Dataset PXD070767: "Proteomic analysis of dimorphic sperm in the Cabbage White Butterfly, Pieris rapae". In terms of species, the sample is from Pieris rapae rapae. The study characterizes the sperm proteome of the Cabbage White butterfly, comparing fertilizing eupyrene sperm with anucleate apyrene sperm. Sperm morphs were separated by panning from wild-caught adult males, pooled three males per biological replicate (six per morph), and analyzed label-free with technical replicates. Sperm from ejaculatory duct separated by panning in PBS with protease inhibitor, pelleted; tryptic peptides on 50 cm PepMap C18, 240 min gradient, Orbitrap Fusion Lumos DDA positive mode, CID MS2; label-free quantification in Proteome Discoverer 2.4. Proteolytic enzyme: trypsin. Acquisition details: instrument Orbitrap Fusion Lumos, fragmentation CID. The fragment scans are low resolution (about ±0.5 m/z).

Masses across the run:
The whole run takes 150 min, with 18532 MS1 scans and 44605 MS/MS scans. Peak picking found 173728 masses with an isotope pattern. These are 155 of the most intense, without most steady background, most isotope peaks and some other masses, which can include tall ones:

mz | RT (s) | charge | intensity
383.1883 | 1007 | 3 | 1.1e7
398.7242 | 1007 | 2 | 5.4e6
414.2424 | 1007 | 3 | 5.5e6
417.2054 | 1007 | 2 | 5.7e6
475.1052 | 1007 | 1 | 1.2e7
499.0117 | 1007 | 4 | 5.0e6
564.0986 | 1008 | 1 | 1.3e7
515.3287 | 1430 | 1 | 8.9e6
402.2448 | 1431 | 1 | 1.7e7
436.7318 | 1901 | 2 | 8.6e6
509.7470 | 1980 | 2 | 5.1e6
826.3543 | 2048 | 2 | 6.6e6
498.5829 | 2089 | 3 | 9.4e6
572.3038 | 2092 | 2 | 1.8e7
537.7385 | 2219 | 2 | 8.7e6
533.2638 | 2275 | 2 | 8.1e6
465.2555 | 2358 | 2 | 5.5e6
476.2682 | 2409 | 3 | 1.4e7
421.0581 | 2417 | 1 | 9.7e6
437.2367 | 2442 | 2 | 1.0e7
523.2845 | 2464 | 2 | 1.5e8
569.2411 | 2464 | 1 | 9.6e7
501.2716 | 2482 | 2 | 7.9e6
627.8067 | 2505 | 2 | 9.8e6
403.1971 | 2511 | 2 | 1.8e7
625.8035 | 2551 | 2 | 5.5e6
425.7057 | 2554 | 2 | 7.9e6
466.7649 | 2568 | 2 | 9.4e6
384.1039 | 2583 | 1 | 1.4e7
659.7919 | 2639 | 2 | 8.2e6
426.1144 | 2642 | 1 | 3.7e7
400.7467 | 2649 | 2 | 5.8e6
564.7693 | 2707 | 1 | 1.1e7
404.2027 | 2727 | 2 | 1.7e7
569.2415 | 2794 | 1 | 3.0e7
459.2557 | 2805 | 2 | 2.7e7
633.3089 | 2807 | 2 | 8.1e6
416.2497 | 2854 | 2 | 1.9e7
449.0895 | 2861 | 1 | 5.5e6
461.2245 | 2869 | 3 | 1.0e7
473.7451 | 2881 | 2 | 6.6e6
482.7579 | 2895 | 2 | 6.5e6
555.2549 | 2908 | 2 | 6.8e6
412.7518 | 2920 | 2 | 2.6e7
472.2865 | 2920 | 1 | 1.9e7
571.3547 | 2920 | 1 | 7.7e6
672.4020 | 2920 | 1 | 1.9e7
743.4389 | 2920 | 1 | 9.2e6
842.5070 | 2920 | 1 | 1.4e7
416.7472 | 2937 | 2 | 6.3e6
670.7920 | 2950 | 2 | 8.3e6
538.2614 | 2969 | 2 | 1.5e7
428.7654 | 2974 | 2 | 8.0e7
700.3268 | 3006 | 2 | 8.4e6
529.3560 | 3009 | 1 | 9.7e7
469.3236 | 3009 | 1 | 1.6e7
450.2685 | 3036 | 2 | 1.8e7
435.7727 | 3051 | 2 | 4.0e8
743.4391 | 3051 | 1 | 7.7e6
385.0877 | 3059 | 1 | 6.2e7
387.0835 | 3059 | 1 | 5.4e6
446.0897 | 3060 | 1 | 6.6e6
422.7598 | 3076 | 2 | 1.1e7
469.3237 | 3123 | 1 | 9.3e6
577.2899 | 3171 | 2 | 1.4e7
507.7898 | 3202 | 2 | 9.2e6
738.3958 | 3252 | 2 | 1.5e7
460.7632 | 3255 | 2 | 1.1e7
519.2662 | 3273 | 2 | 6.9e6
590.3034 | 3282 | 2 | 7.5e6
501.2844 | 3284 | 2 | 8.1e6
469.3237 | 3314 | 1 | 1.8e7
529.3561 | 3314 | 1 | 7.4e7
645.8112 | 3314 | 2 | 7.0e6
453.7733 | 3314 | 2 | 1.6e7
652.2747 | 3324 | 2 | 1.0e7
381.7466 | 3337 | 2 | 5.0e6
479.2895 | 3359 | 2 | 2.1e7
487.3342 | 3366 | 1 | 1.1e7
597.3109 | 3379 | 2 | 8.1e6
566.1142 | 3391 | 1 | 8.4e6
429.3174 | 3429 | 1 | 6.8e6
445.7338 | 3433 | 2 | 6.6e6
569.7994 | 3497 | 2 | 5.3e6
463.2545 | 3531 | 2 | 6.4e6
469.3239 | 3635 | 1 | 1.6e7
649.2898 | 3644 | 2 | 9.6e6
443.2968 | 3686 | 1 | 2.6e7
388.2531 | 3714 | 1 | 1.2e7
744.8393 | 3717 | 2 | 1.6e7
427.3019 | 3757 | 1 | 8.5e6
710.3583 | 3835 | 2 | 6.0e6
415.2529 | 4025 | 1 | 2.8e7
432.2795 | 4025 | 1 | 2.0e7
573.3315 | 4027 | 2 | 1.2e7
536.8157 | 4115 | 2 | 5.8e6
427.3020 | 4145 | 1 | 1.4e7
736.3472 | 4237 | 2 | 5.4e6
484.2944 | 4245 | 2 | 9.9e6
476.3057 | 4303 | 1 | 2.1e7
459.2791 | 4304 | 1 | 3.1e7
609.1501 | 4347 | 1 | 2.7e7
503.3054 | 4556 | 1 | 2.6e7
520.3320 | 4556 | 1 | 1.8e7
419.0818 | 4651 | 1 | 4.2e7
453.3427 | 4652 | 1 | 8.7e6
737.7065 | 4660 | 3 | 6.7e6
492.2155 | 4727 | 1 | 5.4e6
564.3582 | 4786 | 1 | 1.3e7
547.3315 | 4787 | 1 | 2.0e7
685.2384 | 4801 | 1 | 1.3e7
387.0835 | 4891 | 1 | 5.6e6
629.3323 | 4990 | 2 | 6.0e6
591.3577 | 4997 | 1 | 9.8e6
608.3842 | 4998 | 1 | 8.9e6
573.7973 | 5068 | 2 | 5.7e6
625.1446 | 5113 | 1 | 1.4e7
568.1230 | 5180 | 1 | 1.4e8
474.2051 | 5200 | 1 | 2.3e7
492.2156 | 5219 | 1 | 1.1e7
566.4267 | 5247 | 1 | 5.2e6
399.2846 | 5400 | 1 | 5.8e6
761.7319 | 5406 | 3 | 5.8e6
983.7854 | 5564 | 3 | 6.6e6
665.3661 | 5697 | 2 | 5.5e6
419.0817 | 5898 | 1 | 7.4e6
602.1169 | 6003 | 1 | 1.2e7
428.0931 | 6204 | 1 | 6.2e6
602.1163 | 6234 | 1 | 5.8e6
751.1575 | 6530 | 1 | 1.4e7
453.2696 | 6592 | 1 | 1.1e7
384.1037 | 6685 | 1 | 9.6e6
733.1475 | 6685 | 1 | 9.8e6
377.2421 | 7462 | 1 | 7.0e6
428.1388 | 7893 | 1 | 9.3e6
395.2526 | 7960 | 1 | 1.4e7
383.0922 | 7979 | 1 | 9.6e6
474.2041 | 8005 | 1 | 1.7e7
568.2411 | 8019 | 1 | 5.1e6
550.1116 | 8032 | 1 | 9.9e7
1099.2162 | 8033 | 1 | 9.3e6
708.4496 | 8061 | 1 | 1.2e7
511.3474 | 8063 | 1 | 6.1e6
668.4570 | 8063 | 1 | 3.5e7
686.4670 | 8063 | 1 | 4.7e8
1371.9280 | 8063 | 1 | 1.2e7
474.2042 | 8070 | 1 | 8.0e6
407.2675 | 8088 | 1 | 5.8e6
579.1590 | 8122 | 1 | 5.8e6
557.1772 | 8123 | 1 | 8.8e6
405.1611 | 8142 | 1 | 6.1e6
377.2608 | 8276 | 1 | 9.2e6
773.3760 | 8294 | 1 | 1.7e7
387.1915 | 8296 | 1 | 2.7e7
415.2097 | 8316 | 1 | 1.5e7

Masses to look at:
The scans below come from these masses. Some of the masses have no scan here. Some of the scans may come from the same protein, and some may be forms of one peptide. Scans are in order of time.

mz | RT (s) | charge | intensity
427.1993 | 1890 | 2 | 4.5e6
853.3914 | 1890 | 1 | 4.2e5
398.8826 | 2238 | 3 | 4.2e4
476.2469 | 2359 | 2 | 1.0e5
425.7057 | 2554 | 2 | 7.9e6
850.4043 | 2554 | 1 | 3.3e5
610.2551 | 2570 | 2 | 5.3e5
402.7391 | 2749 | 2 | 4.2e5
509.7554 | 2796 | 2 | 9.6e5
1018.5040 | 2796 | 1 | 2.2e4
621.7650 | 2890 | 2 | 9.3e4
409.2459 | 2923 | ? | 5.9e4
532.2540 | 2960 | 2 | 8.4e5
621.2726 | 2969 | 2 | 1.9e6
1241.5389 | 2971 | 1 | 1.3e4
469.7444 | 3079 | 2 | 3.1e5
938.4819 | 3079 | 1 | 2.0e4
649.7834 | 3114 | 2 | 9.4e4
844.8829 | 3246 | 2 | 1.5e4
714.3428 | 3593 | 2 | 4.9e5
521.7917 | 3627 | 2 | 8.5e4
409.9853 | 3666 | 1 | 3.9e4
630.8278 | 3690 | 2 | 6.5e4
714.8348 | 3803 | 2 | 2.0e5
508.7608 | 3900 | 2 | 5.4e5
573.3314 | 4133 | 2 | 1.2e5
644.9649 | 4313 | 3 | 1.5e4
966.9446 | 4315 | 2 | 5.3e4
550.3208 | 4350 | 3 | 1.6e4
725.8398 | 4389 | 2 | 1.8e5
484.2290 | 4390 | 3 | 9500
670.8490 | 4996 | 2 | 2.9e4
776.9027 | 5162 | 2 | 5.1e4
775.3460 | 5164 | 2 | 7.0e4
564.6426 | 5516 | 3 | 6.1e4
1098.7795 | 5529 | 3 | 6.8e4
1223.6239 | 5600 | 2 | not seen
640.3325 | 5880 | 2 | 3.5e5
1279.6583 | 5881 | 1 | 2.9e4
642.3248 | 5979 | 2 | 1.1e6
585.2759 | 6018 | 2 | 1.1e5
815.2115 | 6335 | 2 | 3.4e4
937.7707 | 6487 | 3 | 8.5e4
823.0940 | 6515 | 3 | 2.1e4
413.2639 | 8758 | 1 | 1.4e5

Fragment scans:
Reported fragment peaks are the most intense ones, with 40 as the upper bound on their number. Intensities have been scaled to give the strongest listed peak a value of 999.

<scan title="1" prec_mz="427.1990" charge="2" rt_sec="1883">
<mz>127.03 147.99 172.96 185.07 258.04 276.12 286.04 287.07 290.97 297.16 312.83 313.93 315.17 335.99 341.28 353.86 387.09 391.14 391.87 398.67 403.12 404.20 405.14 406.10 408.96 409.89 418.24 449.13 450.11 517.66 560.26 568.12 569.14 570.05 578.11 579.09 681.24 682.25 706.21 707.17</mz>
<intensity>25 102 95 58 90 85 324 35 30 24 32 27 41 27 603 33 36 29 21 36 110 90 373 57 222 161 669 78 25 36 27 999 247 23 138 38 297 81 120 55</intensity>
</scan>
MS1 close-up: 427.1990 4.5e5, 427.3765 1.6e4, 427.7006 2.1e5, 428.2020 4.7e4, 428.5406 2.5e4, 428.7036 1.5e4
Plausible peptides:
1) GDIYEKE [99%]
Fragment assignments: y1 (147.99) | b2 (172.96) | a3 or y2-H2O (258.04) | y2 (276.12) | b3 (286.04) | y5^2+ (341.28) | y3-H2O (387.09) | y6^2+ (398.67) | y3 (405.14) | y3 isotope (406.10) | prec-H2O^2+ (418.24) | b4 (449.13) | b4 isotope (450.11) | b5-H2O (560.26) | y4 (568.12) | y4 isotope (569.14) | b5 (578.11) | b5 isotope (579.09) | y5 (681.24) | y5 isotope (682.25) | b6 (706.21) | b6 isotope (707.17)

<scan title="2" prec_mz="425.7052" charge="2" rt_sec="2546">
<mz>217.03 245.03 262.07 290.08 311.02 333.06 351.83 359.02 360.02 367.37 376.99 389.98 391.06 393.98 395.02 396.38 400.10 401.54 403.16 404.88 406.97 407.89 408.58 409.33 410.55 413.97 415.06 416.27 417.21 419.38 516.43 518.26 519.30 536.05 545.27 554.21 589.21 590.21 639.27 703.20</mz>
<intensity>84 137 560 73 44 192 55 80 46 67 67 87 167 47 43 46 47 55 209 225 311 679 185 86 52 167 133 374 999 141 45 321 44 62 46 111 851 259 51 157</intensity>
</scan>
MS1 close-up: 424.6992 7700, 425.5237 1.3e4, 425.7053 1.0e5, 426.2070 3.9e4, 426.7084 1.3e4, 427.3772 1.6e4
Plausible peptides:
1) FNADLDR [98%]
Fragment assignments: b2-NH3 (245.03) | b2 (262.07) | y2 (290.08) | b3 (333.06) | y3 (403.16) | prec-H2O^2+ (416.27) | y4 (518.26) | y4 isotope (519.30) | y5 (589.21) | y5 isotope (590.21) | y6 (703.20)

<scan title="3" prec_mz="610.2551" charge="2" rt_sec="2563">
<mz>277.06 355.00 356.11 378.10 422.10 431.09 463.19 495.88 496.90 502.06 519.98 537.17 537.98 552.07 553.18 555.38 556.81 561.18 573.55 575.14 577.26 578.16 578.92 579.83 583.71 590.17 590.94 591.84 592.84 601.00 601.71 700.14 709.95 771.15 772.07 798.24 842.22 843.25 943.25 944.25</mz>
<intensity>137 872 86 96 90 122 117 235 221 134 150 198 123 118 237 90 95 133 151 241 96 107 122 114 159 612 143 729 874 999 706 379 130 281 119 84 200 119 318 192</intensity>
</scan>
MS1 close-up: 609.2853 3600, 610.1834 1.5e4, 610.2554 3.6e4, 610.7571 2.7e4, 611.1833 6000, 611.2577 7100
Plausible peptides:
1) FETAAYDSC(cam)R [99%]
Fragment assignments: b2 (277.06) | b3 (378.10) | y3 (422.10) | b4-H2O (431.09) | b5-H2O (502.06) | b5 or y4-NH3 (519.98) | y4 (537.17) | prec-H2O^2+ (601.00) | y5 (700.14) | y6 (771.15) | y6 isotope (772.07) | b7 (798.24) | y7 (842.22) | y7 isotope (843.25) | y8 (943.25) | y8 isotope (944.25)

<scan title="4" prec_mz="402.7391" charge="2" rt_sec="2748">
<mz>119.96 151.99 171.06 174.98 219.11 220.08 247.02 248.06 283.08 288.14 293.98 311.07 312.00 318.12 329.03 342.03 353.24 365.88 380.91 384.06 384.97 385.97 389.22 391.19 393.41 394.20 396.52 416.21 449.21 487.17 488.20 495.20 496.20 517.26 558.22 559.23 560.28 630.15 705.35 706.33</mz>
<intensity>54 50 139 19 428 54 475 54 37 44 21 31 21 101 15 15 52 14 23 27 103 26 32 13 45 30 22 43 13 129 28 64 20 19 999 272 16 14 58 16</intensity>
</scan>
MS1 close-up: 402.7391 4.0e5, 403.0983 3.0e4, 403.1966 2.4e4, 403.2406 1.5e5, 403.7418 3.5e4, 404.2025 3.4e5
Plausible peptides:
1) VFAAQIR [99%]
Fragment assignments: F immonium (119.96) | a2 (219.11) | b2 (247.02) | y2 (288.14) | b3 (318.12) | y6^2+ (353.24) | b4 (389.22) | y3 (416.21) | y4 (487.17) | y4 isotope (488.20) | b5 (517.26) | y5 (558.22) | y5 isotope (559.23) | y6 (705.35) | y6 isotope (706.33)

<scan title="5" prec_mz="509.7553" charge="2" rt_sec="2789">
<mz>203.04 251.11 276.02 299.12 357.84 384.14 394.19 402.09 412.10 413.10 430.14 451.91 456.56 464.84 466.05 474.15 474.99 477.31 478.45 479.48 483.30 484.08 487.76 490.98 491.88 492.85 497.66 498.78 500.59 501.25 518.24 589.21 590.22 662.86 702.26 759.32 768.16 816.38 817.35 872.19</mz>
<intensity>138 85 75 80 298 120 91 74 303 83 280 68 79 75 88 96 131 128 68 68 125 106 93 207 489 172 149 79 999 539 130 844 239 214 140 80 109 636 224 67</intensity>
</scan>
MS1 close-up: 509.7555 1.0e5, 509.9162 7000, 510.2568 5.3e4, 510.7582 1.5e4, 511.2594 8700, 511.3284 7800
Plausible peptides:
1) SDGGLAEIEK [99%]
Fragment assignments: b2 (203.04) | y2 (276.02) | b4-H2O (299.12) | a5 (402.09) | b5-H2O (412.10) | b5-H2O isotope (413.10) | b5 (430.14) | prec-H2O^2+ (500.59) | y4 (518.24) | y5 (589.21) | y5 isotope (590.22) | y6 (702.26) | y7 (759.32) | y8 (816.38) | y8 isotope (817.35)

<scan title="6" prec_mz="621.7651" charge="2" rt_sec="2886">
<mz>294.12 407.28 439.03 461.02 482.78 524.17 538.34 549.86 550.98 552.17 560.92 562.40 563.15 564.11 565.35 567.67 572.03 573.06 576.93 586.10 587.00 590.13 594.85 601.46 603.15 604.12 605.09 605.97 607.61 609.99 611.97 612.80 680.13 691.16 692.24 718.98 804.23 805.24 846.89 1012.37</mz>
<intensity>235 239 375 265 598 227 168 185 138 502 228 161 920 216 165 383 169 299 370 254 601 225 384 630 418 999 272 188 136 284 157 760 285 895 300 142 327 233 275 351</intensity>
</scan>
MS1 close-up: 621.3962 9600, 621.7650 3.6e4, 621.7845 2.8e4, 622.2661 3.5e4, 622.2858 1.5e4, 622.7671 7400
Plausible peptides:
1) YDC(cam)IQN(deam)C(cam)LR [90%]
Fragment assignments: b3 (439.03) | y7^2+ (482.78) | b4 (552.17) | y4 (563.15) | y4 isotope (564.11) | prec-H2O^2+ (612.80) | b5 (680.13) | y5 (691.16) | y5 isotope (692.24) | y6 (804.23)

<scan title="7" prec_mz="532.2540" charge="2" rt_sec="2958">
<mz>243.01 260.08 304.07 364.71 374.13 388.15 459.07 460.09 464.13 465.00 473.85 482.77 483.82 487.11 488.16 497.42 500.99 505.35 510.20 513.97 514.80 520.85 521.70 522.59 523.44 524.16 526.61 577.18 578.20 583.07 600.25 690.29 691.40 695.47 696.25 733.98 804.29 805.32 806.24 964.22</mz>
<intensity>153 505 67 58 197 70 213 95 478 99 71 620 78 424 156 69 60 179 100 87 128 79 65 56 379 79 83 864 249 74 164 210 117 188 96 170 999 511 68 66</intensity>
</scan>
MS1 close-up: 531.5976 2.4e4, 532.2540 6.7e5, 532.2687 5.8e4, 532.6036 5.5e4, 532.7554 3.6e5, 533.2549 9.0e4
Plausible peptides:
1) VC(cam)NILC(cam)ER [99%]
Fragment assignments: b2-NH3 (243.01) | b2 (260.08) | y2 (304.07) | b3 (374.13) | y3 (464.13) | y3 isotope (465.00) | y7-H2O^2+ (473.85) | y7^2+ (482.77) | b4 (487.11) | b4 isotope (488.16) | prec-H2O^2+ (523.44) | y4 (577.18) | y4 isotope (578.20) | b5 (600.25) | y5 (690.29) | y5 isotope (691.40) | y6 (804.29) | y6 isotope (805.32) | y7 (964.22)

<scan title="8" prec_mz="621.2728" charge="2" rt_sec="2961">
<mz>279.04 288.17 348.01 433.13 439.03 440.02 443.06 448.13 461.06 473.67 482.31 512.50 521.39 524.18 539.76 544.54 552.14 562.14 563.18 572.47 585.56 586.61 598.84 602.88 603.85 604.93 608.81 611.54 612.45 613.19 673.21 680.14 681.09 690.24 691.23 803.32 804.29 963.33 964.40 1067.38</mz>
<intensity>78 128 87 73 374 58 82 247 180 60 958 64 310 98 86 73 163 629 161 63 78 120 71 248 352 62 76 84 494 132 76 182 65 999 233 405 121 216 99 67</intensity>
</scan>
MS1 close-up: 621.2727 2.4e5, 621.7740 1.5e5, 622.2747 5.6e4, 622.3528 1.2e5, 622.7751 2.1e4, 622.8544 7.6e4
Against scan 6, the neutral mass is about 0.98 Da lighter. Recurring here: scan 6's b3, b4, b5 and y7^2+.
Plausible peptides:
1) YDC(cam)IQNC(cam)LR [99%]
Fragment assignments: b2 (279.04) | y2 (288.17) | b3 (439.03) | b3 isotope (440.02) | y3 (448.13) | y7^2+ (482.31) | y8^2+ (539.76) | b4 (552.14) | y4 (562.14) | y4 isotope (563.18) | prec-H2O^2+ (612.45) | prec-NH3^2+ (613.19) | y5-NH3 (673.21) | b5 (680.14) | b5 isotope (681.09) | y5 (690.24) | y5 isotope (691.23) | y6 (803.32) | y6 isotope (804.29) | y7 (963.33) | y7 isotope (964.40) | b8 (1067.38)

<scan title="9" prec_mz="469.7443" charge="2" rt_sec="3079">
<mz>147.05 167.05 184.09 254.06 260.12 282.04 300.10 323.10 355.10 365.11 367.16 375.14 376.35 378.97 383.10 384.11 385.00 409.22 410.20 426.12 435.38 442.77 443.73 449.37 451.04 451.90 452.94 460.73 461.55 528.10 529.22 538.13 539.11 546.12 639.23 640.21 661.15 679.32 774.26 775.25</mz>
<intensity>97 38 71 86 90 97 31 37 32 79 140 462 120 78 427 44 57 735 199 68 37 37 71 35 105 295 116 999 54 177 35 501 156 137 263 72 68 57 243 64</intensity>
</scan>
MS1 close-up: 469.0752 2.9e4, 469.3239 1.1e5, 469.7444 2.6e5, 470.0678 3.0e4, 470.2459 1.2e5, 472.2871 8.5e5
Plausible peptides:
1) EGITYDIK [95%]
Fragment assignments: y1 (147.05) | y2 (260.12) | b3-H2O (282.04) | b3 (300.10) | y3 (375.14) | b4-H2O (383.10) | b4-H2O isotope (384.11) | prec-H2O^2+ (460.73) | y4 (538.13) | y4 isotope (539.11) | b5-H2O (546.12) | y5 (639.23) | y5 isotope (640.21) | b6-H2O (661.15) | b6 (679.32) | b7-H2O (774.26) | b7-H2O isotope (775.25)

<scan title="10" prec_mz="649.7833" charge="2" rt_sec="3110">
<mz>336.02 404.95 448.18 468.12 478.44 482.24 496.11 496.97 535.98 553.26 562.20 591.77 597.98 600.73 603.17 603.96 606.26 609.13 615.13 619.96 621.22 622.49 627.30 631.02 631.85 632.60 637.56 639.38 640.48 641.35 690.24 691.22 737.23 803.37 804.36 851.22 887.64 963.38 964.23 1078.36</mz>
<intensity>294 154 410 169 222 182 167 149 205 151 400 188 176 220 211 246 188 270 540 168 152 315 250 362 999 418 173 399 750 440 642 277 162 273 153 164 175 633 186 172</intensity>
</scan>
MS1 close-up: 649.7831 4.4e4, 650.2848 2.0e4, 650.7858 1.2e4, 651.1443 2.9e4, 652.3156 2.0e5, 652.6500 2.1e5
Compared with scan 8, this peptide measures about 57.02 Da heavier. Recurring here: scan 8's y3, y4, y5, y6, y7 and y7^2+. Moved by the same mass: that scan's b2 to 336.02, b3 to 496.11, b4 to 609.13, b5 to 737.23.
Plausible peptides:
1) (cam)-YDC(cam)IQNC(cam)LR [85%]
Fragment assignments: b2 (336.02) | y3 (448.18) | a3 (468.12) | y7^2+ (482.24) | b3 (496.11) | y4 (562.20) | b4 (609.13) | prec-H2O^2+ (640.48) | y5 (690.24) | y5 isotope (691.22) | b5 (737.23) | y6 (803.37) | y6 isotope (804.36) | b6 (851.22) | y7 (963.38) | y7 isotope (964.23) | y8 (1078.36)

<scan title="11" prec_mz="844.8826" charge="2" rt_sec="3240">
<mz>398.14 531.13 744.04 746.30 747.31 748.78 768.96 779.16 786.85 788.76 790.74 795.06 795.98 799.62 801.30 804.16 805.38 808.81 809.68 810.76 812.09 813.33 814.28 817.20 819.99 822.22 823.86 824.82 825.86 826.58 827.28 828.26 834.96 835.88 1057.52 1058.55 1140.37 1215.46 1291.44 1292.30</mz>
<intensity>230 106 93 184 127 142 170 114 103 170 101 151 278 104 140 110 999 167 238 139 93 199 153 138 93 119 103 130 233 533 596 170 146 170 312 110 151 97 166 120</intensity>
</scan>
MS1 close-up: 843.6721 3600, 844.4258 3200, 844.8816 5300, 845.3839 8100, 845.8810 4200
Plausible peptides:
1) (ac)-AGNTAEEVEGSAGPETK [90%]
Fragment assignments: y5 (531.13) | y8 (746.30) | prec-H2O^2+ (835.88) | b12-H2O (1140.37) | b13 (1215.46)

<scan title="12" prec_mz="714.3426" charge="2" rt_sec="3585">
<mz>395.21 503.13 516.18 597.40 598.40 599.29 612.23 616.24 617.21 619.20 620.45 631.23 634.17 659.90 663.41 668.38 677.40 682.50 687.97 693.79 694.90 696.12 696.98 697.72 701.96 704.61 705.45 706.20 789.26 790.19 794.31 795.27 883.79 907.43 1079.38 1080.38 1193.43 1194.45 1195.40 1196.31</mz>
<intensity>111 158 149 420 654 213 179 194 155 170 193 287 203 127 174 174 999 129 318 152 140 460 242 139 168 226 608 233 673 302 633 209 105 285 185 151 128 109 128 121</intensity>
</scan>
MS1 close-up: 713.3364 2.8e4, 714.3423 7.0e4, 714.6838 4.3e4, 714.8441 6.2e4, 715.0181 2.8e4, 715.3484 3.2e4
Plausible peptides:
1) SFNGDIYDQQLK [99%]
Fragment assignments: b5-H2O (503.13) | y4 (516.18) | y10^2+ (597.40) | b6-H2O (616.24) | y5 (631.23) | b6 (634.17) | prec-H2O^2+ (705.45) | y6 (794.31) | y6 isotope (795.27) | y7 (907.43) | y9 (1079.38) | y9 isotope (1080.38) | y10 (1193.43) | y10 isotope (1194.45)

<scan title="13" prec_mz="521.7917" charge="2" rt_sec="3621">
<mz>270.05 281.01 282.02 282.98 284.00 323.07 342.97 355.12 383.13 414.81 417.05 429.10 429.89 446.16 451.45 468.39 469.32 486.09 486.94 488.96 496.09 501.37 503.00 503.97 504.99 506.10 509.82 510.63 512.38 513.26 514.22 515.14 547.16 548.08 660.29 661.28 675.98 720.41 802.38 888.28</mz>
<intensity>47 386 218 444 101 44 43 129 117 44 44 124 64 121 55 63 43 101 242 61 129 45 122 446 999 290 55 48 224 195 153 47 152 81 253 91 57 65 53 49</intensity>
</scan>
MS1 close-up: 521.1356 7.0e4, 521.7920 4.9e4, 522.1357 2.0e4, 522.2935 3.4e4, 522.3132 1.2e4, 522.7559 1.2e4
Plausible peptides:
1) GPDIITGELK [99%]
Fragment assignments: b3 (270.05) | a4 (355.12) | b4 (383.13) | y4-NH3 (429.10) | y4 (446.16) | b5 (496.09) | y5 (547.16) | y6 (660.29) | y6 isotope (661.28) | y8 (888.28)

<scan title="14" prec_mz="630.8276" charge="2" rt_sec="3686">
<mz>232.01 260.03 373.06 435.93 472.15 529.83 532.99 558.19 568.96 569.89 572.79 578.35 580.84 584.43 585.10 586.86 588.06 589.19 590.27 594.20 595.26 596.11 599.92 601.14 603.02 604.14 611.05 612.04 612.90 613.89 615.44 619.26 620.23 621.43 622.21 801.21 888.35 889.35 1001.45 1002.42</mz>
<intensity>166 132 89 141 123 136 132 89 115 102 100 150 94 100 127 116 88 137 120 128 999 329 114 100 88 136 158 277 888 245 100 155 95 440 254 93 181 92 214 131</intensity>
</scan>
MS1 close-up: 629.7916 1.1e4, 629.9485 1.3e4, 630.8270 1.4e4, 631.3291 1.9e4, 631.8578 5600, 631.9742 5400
Plausible peptides:
1) C(cam)VLSTDLPVEK [99%]
Fragment assignments: a2 (232.01) | b2 (260.03) | b3 (373.06) | y4 (472.15) | prec-H2O^2+ (621.43) | y7 (801.21) | y8 (888.35) | y8 isotope (889.35) | y9 (1001.45) | y9 isotope (1002.42)

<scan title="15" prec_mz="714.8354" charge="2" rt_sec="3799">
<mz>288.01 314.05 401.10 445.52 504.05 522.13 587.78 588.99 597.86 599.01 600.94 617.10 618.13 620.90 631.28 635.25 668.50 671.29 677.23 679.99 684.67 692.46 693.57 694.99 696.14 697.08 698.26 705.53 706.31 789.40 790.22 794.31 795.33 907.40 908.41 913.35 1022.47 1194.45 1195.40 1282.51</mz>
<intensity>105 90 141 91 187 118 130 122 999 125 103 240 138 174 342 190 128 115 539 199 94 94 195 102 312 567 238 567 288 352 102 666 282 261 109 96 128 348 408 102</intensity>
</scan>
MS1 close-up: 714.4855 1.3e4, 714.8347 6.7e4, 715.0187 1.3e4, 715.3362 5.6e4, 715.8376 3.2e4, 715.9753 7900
Against scan 12, this peptide measures about 0.99 Da heavier. Recurring here: scan 12's y5, y6, y7 and y10^2+.
Plausible peptides:
1) SFN(deam)GDIYDQQLK [95%]
Fragment assignments: b5-H2O (504.05) | b5 (522.13) | y10^2+ (597.86) | b6-H2O (617.10) | y5 (631.28) | b6 (635.25) | y11^2+ (671.29) | prec-H2O^2+ (705.53) | y6 (794.31) | y6 isotope (795.33) | y7 (907.40) | y7 isotope (908.41) | b8 (913.35) | y8 (1022.47) | y10 (1194.45) | b11 (1282.51)

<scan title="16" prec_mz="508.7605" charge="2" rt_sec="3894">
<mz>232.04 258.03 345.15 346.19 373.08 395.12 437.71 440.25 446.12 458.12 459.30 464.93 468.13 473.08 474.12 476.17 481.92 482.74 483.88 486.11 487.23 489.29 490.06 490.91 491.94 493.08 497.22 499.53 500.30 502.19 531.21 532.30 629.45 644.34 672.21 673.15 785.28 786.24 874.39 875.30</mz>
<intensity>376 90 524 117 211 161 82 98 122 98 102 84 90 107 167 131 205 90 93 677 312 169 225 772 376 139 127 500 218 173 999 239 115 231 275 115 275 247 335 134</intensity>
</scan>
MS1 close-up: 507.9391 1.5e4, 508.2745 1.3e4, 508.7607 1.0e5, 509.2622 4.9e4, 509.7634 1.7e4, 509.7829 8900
Plausible peptides:
1) AADDLWLGR [50%]
2) AADDLWIGR [50%]
Fragment assignments (best match): y2 (232.04) | b3 (258.03) | y3 (345.15) | b4 (373.08) | y7^2+ (437.71) | a5 (458.12) | b5-H2O (468.13) | b5 (486.11) | prec-H2O^2+ (499.53) | y4 (531.21) | y4 isotope (532.30) | y5 (644.34) | b6 (672.21) | b6 isotope (673.15) | b7 (785.28) | y7 (874.39) | y7 isotope (875.30)

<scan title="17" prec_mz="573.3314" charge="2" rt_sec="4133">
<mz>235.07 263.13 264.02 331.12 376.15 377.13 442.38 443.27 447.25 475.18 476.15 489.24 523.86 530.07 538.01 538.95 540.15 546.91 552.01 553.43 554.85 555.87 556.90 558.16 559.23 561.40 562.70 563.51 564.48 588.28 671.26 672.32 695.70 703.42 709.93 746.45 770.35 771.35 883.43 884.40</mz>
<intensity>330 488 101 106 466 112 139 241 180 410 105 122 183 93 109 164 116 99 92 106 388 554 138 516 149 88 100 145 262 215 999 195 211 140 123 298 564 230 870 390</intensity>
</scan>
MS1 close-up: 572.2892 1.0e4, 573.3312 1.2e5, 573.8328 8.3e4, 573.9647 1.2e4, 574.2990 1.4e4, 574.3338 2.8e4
Plausible peptides:
1) VYLVLDPQAK [99%]
Fragment assignments: a2 (235.07) | b2 (263.13) | b3 (376.15) | b3 isotope (377.13) | y8^2+ (442.38) | y4 (443.27) | a4 (447.25) | b4 (475.18) | b4 isotope (476.15) | y9^2+ (523.86) | y5 (558.16) | y5 isotope (559.23) | prec-H2O^2+ (564.48) | b5 (588.28) | y6 (671.26) | y6 isotope (672.32) | b6 (703.42) | y7 (770.35) | y7 isotope (771.35) | y8 (883.43) | y8 isotope (884.40)

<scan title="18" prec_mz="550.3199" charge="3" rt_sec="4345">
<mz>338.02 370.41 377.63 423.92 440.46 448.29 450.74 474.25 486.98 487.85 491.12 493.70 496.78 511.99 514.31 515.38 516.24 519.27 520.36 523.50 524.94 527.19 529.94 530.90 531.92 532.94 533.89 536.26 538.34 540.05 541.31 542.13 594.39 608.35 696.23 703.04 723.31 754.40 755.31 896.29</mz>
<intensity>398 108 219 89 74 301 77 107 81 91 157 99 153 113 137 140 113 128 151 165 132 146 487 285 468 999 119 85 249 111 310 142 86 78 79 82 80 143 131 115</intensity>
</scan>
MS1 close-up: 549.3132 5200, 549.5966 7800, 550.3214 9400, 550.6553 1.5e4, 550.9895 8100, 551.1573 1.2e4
Plausible peptides:
1) AAAAAAVAAAGVPALVQAR [60%]
Fragment assignments: b10^2+ (370.41) | b12^2+ (448.29) | b13-H2O^2+ (487.85) | b13^2+ (496.78) | b14-H2O^2+ (523.50) | y11^2+ (527.19) | y7 (754.40)

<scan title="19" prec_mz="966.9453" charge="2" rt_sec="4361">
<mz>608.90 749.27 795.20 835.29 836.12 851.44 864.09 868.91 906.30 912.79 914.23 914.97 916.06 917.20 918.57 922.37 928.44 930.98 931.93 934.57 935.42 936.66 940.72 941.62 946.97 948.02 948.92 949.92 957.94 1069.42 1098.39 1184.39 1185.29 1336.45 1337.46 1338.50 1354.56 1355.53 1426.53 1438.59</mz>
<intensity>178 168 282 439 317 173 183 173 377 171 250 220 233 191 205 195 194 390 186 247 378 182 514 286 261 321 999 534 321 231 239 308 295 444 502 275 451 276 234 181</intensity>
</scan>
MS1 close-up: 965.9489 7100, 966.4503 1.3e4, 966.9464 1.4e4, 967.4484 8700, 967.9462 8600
Plausible peptides:
1) AC(cam)IYAGLDYAGSNAEVMK [90%]
Fragment assignments: b7 (749.27) | y8 (835.29) | y16^2+ (851.44) | y9 (906.30) | y17-H2O^2+ (922.37) | prec-H2O^2+ (957.94) | y10 (1069.42) | b10 (1098.39) | y11 (1184.39) | y13 (1354.56) | y13 isotope (1355.53)

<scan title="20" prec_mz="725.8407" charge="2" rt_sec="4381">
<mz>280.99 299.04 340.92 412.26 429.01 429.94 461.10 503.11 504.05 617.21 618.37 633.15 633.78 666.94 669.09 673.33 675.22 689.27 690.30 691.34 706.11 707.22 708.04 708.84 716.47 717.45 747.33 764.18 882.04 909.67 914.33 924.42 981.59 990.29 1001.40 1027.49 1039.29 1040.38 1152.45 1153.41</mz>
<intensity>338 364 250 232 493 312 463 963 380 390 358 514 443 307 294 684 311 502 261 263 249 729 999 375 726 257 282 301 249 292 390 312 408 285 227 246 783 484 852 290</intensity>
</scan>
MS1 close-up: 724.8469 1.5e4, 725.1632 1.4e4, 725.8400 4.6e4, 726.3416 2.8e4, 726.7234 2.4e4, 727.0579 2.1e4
Plausible peptides:
1) NALLDC(cam)FGVDGNR [99%]
Fragment assignments: b3-H2O (280.99) | b3 (299.04) | b4 (412.26) | y4 (461.10) | y6 (617.21) | y11^2+ (633.15) | y12^2+ or b6-H2O (669.09) | prec-H2O^2+ (716.47) | y7-NH3 (747.33) | y7 (764.18) | y8 (924.42) | b9 (990.29) | y9 (1039.29) | y9 isotope (1040.38) | y10 (1152.45) | y10 isotope (1153.41)

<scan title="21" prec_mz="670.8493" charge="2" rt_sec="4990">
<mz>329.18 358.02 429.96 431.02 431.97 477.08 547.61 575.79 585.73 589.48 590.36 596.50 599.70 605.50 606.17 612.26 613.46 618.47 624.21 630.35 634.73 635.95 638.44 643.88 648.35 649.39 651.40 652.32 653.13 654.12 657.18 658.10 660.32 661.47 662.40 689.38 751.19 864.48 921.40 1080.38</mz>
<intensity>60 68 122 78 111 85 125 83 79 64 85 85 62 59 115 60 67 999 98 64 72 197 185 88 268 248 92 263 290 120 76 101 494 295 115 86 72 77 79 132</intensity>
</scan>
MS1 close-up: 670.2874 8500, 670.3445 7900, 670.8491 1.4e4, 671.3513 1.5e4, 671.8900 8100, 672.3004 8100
Plausible peptides:
1) FIDEFVIMQAK [70%]
Fragment assignments: y3-NH3 (329.18) | b3-H2O (358.02) | y4 or a4 (477.08) | y5 (590.36) | b5 (652.32) | y6 (689.38) | b7 (864.48) | y9 (1080.38)

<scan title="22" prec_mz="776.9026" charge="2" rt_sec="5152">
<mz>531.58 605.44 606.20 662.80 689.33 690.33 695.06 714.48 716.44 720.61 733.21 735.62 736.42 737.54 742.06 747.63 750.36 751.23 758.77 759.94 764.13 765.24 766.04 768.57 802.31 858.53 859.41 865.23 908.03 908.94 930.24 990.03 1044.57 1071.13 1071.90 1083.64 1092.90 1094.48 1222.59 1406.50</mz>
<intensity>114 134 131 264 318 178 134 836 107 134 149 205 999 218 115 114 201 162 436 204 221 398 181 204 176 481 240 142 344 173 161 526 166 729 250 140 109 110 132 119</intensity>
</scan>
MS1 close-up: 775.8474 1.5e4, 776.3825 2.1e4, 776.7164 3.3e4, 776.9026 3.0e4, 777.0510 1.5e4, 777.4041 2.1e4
Plausible peptides:
1) GSWEYQIGTTLGIK [90%]
Fragment assignments: y7 (689.33) | y7 isotope (690.33) | b6-H2O (733.21) | y8 (802.31) | y9 (930.24) | y11 (1222.59) | b13 (1406.50)

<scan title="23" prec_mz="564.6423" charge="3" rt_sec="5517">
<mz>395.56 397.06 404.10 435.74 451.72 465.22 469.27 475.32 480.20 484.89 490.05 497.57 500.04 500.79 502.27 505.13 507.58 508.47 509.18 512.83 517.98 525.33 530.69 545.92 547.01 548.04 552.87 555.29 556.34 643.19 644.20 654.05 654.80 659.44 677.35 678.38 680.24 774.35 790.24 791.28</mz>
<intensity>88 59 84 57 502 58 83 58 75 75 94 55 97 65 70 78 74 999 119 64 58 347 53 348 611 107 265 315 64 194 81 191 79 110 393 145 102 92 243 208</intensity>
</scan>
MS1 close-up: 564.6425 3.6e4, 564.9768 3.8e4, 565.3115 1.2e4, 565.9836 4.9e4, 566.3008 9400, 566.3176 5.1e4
Plausible peptides:
1) LLHTVLPQFYEGFK [90%]
Fragment assignments: y6^2+ (395.56) | b8^2+ (451.72) | b4 (465.22) | y4 (480.20) | y8^2+ (508.47) | b9^2+ (525.33) | y5 (643.19) | y5 isotope (644.20) | b6 (677.35) | b6 isotope (678.38) | b7 (774.35) | y6 (790.24)

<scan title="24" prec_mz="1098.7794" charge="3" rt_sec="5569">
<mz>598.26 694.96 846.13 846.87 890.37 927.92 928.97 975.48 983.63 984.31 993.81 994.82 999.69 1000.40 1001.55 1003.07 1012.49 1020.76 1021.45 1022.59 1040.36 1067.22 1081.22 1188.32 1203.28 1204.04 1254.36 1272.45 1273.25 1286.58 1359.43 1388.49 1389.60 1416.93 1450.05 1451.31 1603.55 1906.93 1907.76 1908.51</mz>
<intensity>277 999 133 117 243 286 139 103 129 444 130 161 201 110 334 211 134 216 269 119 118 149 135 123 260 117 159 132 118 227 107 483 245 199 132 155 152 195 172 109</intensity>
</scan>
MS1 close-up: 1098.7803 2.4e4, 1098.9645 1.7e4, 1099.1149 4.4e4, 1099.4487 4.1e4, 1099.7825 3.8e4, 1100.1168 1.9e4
Plausible peptides:
1) SYNVDGSC(cam)EAGNWYSSEPC(cam)QIC(cam)YC(cam)IFK [90%]
Fragment assignments: y10^2+ (694.96) | b15^2+ or y13^2+ (846.13) | y6 (890.37) | y14^2+ (927.92) | a9 (984.31) | y15^2+ (1020.76) | b21^2+ (1203.28) | b12 (1254.36) | y20^2+ (1286.58) | y10 (1388.49) | y10 isotope (1389.60) | b14 (1603.55)

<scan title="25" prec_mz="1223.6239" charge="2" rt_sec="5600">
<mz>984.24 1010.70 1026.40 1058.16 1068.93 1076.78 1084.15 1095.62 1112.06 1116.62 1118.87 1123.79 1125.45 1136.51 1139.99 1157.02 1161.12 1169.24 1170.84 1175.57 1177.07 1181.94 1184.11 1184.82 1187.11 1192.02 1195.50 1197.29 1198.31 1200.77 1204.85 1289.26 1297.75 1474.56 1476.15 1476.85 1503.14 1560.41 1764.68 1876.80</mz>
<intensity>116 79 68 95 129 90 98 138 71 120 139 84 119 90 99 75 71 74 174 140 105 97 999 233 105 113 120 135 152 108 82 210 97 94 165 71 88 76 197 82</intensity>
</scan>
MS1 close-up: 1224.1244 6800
Plausible peptides:
1) LIVN(deam)EIGDDSIEC(cam)TIATGGVIGAK [30%]
2) LIVNEIGDDSIEC(cam)TIATGGVIGAK selected as M+1 [5%]
Fragment assignments (best match): y15 (1476.85) | y19 (1876.80)

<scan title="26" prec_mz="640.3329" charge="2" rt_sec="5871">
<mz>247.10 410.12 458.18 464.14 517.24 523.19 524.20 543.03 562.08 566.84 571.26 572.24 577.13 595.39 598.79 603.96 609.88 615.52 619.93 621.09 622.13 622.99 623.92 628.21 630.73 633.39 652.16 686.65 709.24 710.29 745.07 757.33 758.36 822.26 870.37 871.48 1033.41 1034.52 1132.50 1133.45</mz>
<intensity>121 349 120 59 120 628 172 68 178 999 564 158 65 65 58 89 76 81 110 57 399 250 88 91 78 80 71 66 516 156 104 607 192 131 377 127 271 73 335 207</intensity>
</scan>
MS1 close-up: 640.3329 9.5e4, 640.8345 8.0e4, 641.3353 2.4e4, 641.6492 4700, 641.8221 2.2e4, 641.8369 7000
Plausible peptides:
1) IC(cam)ALLGEIYVE [99%]
Fragment assignments: y2 (247.10) | y3 (410.12) | b4 (458.18) | y4 (523.19) | y4 isotope (524.20) | b5 (571.26) | b5 isotope (572.24) | b6 (628.21) | y5 (652.16) | y6 (709.24) | y6 isotope (710.29) | b7 (757.33) | b7 isotope (758.36) | y7 (822.26) | b8 (870.37) | b8 isotope (871.48) | b9 (1033.41) | b9 isotope (1034.52) | b10 (1132.50) | b10 isotope (1133.45)

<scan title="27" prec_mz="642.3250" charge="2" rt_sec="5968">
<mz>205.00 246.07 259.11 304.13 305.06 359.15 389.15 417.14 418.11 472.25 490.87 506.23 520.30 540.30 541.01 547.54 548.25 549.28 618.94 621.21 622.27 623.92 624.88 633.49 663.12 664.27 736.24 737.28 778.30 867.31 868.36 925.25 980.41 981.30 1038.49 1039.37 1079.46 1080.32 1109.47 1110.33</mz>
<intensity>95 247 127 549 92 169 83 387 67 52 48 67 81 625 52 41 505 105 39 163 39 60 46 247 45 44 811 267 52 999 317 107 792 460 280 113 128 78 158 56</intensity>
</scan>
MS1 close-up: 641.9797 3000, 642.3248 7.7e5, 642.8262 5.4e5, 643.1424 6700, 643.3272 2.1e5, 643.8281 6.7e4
Plausible peptides:
1) GFVLMDDFLAR [99%]
Fragment assignments: b2 (205.00) | y2 (246.07) | b3 (304.13) | y3 (359.15) | a4 (389.15) | b4 (417.14) | b4 isotope (418.11) | y8^2+ (490.87) | y4 (506.23) | y9^2+ (540.30) | b5 (548.25) | b5 isotope (549.28) | y5 (621.21) | y5 isotope (622.27) | prec-H2O^2+ (633.49) | b6 (663.12) | y6 (736.24) | y6 isotope (737.28) | b7 (778.30) | y7 (867.31) | y7 isotope (868.36) | b8 (925.25) | y8 (980.41) | y8 isotope (981.30) | b9 (1038.49) | b9 isotope (1039.37) | y9 (1079.46) | y9 isotope (1080.32) | b10 (1109.47) | b10 isotope (1110.33)

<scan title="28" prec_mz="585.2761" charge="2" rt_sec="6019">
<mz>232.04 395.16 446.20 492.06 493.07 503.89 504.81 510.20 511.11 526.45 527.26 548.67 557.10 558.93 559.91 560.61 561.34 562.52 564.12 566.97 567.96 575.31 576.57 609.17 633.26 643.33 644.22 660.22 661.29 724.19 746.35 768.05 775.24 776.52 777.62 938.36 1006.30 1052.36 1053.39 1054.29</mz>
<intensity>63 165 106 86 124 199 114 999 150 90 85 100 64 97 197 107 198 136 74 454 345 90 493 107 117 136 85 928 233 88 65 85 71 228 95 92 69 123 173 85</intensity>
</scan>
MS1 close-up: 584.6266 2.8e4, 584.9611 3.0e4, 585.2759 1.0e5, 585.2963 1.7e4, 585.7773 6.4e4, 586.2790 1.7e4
Plausible peptides:
1) AFNLDVDYNV [99%]
Fragment assignments: y2 (232.04) | y3 (395.16) | b4 (446.20) | y4-NH3 (493.07) | y4 (510.20) | y4 isotope (511.11) | b5 (561.34) | prec-H2O^2+ (576.57) | y5 (609.17) | b6-NH3 (643.33) | b6 (660.22) | b6 isotope (661.29) | y6 (724.19) | b7 (775.24) | b8 (938.36) | b9 (1052.36)

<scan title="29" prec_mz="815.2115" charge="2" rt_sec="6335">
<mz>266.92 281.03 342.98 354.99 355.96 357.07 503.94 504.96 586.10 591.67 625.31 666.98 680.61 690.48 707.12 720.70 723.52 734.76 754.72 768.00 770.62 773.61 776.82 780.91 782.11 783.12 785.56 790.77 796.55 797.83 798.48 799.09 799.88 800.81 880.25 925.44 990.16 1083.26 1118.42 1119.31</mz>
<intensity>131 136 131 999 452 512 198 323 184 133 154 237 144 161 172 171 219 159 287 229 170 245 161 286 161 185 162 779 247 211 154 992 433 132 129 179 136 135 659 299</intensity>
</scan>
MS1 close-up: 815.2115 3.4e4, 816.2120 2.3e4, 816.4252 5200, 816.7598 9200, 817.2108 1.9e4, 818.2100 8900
Plausible peptides: no reliable match

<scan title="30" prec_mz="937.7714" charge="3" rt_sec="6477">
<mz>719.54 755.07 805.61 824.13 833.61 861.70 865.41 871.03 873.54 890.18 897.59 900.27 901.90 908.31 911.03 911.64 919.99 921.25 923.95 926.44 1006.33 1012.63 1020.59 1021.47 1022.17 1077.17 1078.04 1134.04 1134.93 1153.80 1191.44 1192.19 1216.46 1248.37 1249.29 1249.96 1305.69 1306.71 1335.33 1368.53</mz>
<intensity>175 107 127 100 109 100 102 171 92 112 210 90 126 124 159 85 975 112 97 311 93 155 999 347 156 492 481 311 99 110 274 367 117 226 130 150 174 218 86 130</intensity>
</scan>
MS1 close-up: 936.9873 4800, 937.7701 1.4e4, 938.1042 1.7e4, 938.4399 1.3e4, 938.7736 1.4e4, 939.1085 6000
Plausible peptides:
1) SNNDDLINFIDLLNNRDDDDYIGK [90%]
Fragment assignments: y12^2+ (719.54) | y14^2+ (833.61) | y22^3+ (871.03) | y15^2+ (890.18) | y17^2+ (1020.59) | y18^2+ (1077.17) | y19^2+ (1134.04) | y20^2+ (1191.44) | b21^2+ or y21^2+ (1248.37) | y22^2+ (1305.69)

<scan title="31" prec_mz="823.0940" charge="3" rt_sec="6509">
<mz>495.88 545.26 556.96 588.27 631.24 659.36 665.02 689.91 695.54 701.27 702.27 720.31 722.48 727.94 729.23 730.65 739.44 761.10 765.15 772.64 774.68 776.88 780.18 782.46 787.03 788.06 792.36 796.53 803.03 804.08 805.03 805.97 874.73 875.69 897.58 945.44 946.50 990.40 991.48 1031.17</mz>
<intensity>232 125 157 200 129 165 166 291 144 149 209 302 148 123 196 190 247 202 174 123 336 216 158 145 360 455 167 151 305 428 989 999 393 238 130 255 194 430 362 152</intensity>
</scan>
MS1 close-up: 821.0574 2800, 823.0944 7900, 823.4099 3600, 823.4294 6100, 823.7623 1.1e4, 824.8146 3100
Plausible peptides:
1) NYEVTIPLYDAVVPEVSAFVNK [60%]
Fragment assignments: y9^2+ (495.88) | b12^2+ (689.91) | b6-H2O (702.27) | b6 (720.31) | b13^2+ (739.44) | b14^2+ (788.06) | y16^2+ (874.73) | b17^2+ (945.44) | y9 (990.40) | y19^2+ (1031.17)

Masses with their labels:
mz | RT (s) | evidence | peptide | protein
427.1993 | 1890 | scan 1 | GDIYEKE | Uncharacterized protein (A0A821NLR2)
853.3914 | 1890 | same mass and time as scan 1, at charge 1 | GDIYEKE | Uncharacterized protein (A0A821NLR2)
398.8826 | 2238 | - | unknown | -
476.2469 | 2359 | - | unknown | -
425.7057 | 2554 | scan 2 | FNADLDR | Uncharacterized protein (A0A821NLR2)
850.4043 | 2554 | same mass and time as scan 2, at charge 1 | FNADLDR | Uncharacterized protein (A0A821NLR2)
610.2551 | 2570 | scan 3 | FETAAYDSC(cam)R | glutamine synthetase (A0A220K8L0)
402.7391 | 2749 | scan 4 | VFAAQIR | Carboxypeptidase B-like protein (A0A220K8N6)
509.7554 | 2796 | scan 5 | SDGGLAEIEK | glutamine synthetase (A0A220K8L0)
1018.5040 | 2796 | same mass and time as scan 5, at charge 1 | SDGGLAEIEK | glutamine synthetase (A0A220K8L0)
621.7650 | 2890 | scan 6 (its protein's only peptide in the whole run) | YDC(cam)IQN(deam)C(cam)LR | BPTI/Kunitz inhibitor domain-containing protein (A0A821VIV9) (rests on one peptide)
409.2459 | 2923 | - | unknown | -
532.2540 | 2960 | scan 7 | VC(cam)NILC(cam)ER | glutamine synthetase (A0A220K8L0)
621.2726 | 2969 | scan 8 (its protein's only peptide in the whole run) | YDC(cam)IQNC(cam)LR | BPTI/Kunitz inhibitor domain-containing protein (A0A821VIV9) (rests on one peptide)
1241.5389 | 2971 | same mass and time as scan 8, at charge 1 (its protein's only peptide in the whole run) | YDC(cam)IQNC(cam)LR | BPTI/Kunitz inhibitor domain-containing protein (A0A821VIV9) (rests on one peptide)
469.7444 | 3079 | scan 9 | EGITYDIK | Carboxypeptidase B-like protein (A0A220K8N6)
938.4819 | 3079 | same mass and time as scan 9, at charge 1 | EGITYDIK | Carboxypeptidase B-like protein (A0A220K8N6)
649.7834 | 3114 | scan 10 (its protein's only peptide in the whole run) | (cam)-YDC(cam)IQNC(cam)LR | BPTI/Kunitz inhibitor domain-containing protein (A0A821VIV9) (rests on one peptide)
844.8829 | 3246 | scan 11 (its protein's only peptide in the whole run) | (ac)-AGNTAEEVEGSAGPETK | eIF-4F 25 kDa subunit (A0A9P0X4C2) (rests on one peptide)
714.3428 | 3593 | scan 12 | SFNGDIYDQQLK | Uncharacterized protein (A0A821R769)
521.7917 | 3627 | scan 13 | GPDIITGELK | Pyruvate kinase (A0A821M754)
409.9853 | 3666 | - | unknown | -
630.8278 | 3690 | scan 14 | C(cam)VLSTDLPVEK | Pyruvate kinase (A0A821M754)
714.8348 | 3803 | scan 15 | SFN(deam)GDIYDQQLK | Uncharacterized protein (A0A821R769)
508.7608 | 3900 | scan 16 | AADDLWLGR (I or L uncertain) | glutamine synthetase (A0A220K8L0)
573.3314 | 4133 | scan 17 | VYLVLDPQAK | Uncharacterized protein (A0A821NLR2)
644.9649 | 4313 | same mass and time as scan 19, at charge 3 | AC(cam)IYAGLDYAGSNAEVMK | glutamine synthetase (A0A220K8L0)
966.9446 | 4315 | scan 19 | AC(cam)IYAGLDYAGSNAEVMK | glutamine synthetase (A0A220K8L0)
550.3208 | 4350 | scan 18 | AAAAAAVAAAGVPALVQAR (uncertain) | Large ribosomal subunit protein uL4 C-terminal domain-containing protein (A0A9P0XFR0), if the peptide is right
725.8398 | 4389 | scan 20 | NALLDC(cam)FGVDGNR | Carboxypeptidase B-like protein (A0A220K8N6)
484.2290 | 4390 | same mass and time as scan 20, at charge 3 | NALLDC(cam)FGVDGNR | Carboxypeptidase B-like protein (A0A220K8N6)
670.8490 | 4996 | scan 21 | FIDEFVIMQAK (uncertain) | Uncharacterized protein (A0A821R769), if the peptide is right
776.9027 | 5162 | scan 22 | GSWEYQIGTTLGIK | glutamine synthetase (A0A220K8L0)
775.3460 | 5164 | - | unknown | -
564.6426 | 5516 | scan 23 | LLHTVLPQFYEGFK | Carboxypeptidase B-like protein (A0A220K8N6)
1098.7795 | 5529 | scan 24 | SYNVDGSC(cam)EAGNWYSSEPC(cam)QIC(cam)YC(cam)IFK | Pacifastin domain-containing protein (A0A821ST12)
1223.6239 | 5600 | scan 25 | LIVN(deam)EIGDDSIEC(cam)TIATGGVIGAK (only a guess) | Pyruvate kinase (A0A821M754), if the peptide is right
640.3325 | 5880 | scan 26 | IC(cam)ALLGEIYVE | glutamine synthetase (A0A220K8L0)
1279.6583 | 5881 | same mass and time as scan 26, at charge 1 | IC(cam)ALLGEIYVE | glutamine synthetase (A0A220K8L0)
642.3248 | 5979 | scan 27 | GFVLMDDFLAR | Uncharacterized protein (A0A821NLR2)
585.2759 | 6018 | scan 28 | AFNLDVDYNV | Carboxypeptidase B-like protein (A0A220K8N6)
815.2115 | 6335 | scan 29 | unknown | -
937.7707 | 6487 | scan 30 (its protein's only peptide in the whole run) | SNNDDLINFIDLLNNRDDDDYIGK | Uncharacterized protein (A0A9P0XEA0) (rests on one peptide)
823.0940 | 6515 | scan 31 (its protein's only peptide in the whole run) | NYEVTIPLYDAVVPEVSAFVNK (uncertain) | CS domain-containing protein (A0A9P0X070), if the peptide is right (rests on one peptide)
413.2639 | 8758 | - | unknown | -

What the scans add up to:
- Scans 1, 2, 17 and 27: 4 peptides of Uncharacterized protein (PMACD_LOCUS2881, A0A821NLR2, Pieris macdunnoughi). These scans cover residues 37-43, 130-139, 176-186 and 229-235 of its 235 residues.
- Scans 3, 5, 7, 16, 19, 22 and 26: 7 peptides of glutamine synthetase (A0A220K8L0, Pieris rapae). These scans cover residues 230-270, 311-328, 352-361 and 399-409 of its 409 residues.
- Scans 4, 9, 20, 23 and 28: 5 peptides of Carboxypeptidase B-like protein (A0A220K8N6, Pieris rapae). These scans cover residues 87-94, 241-253, 394-414 and 425-434 of its 434 residues.
- Scans 13 and 14: 2 peptides of Pyruvate kinase (PMACD_LOCUS1331, A0A821M754, Pieris macdunnoughi). These scans cover residues 116-125 and 315-325 of its 565 residues. Scan 25 may belong here too.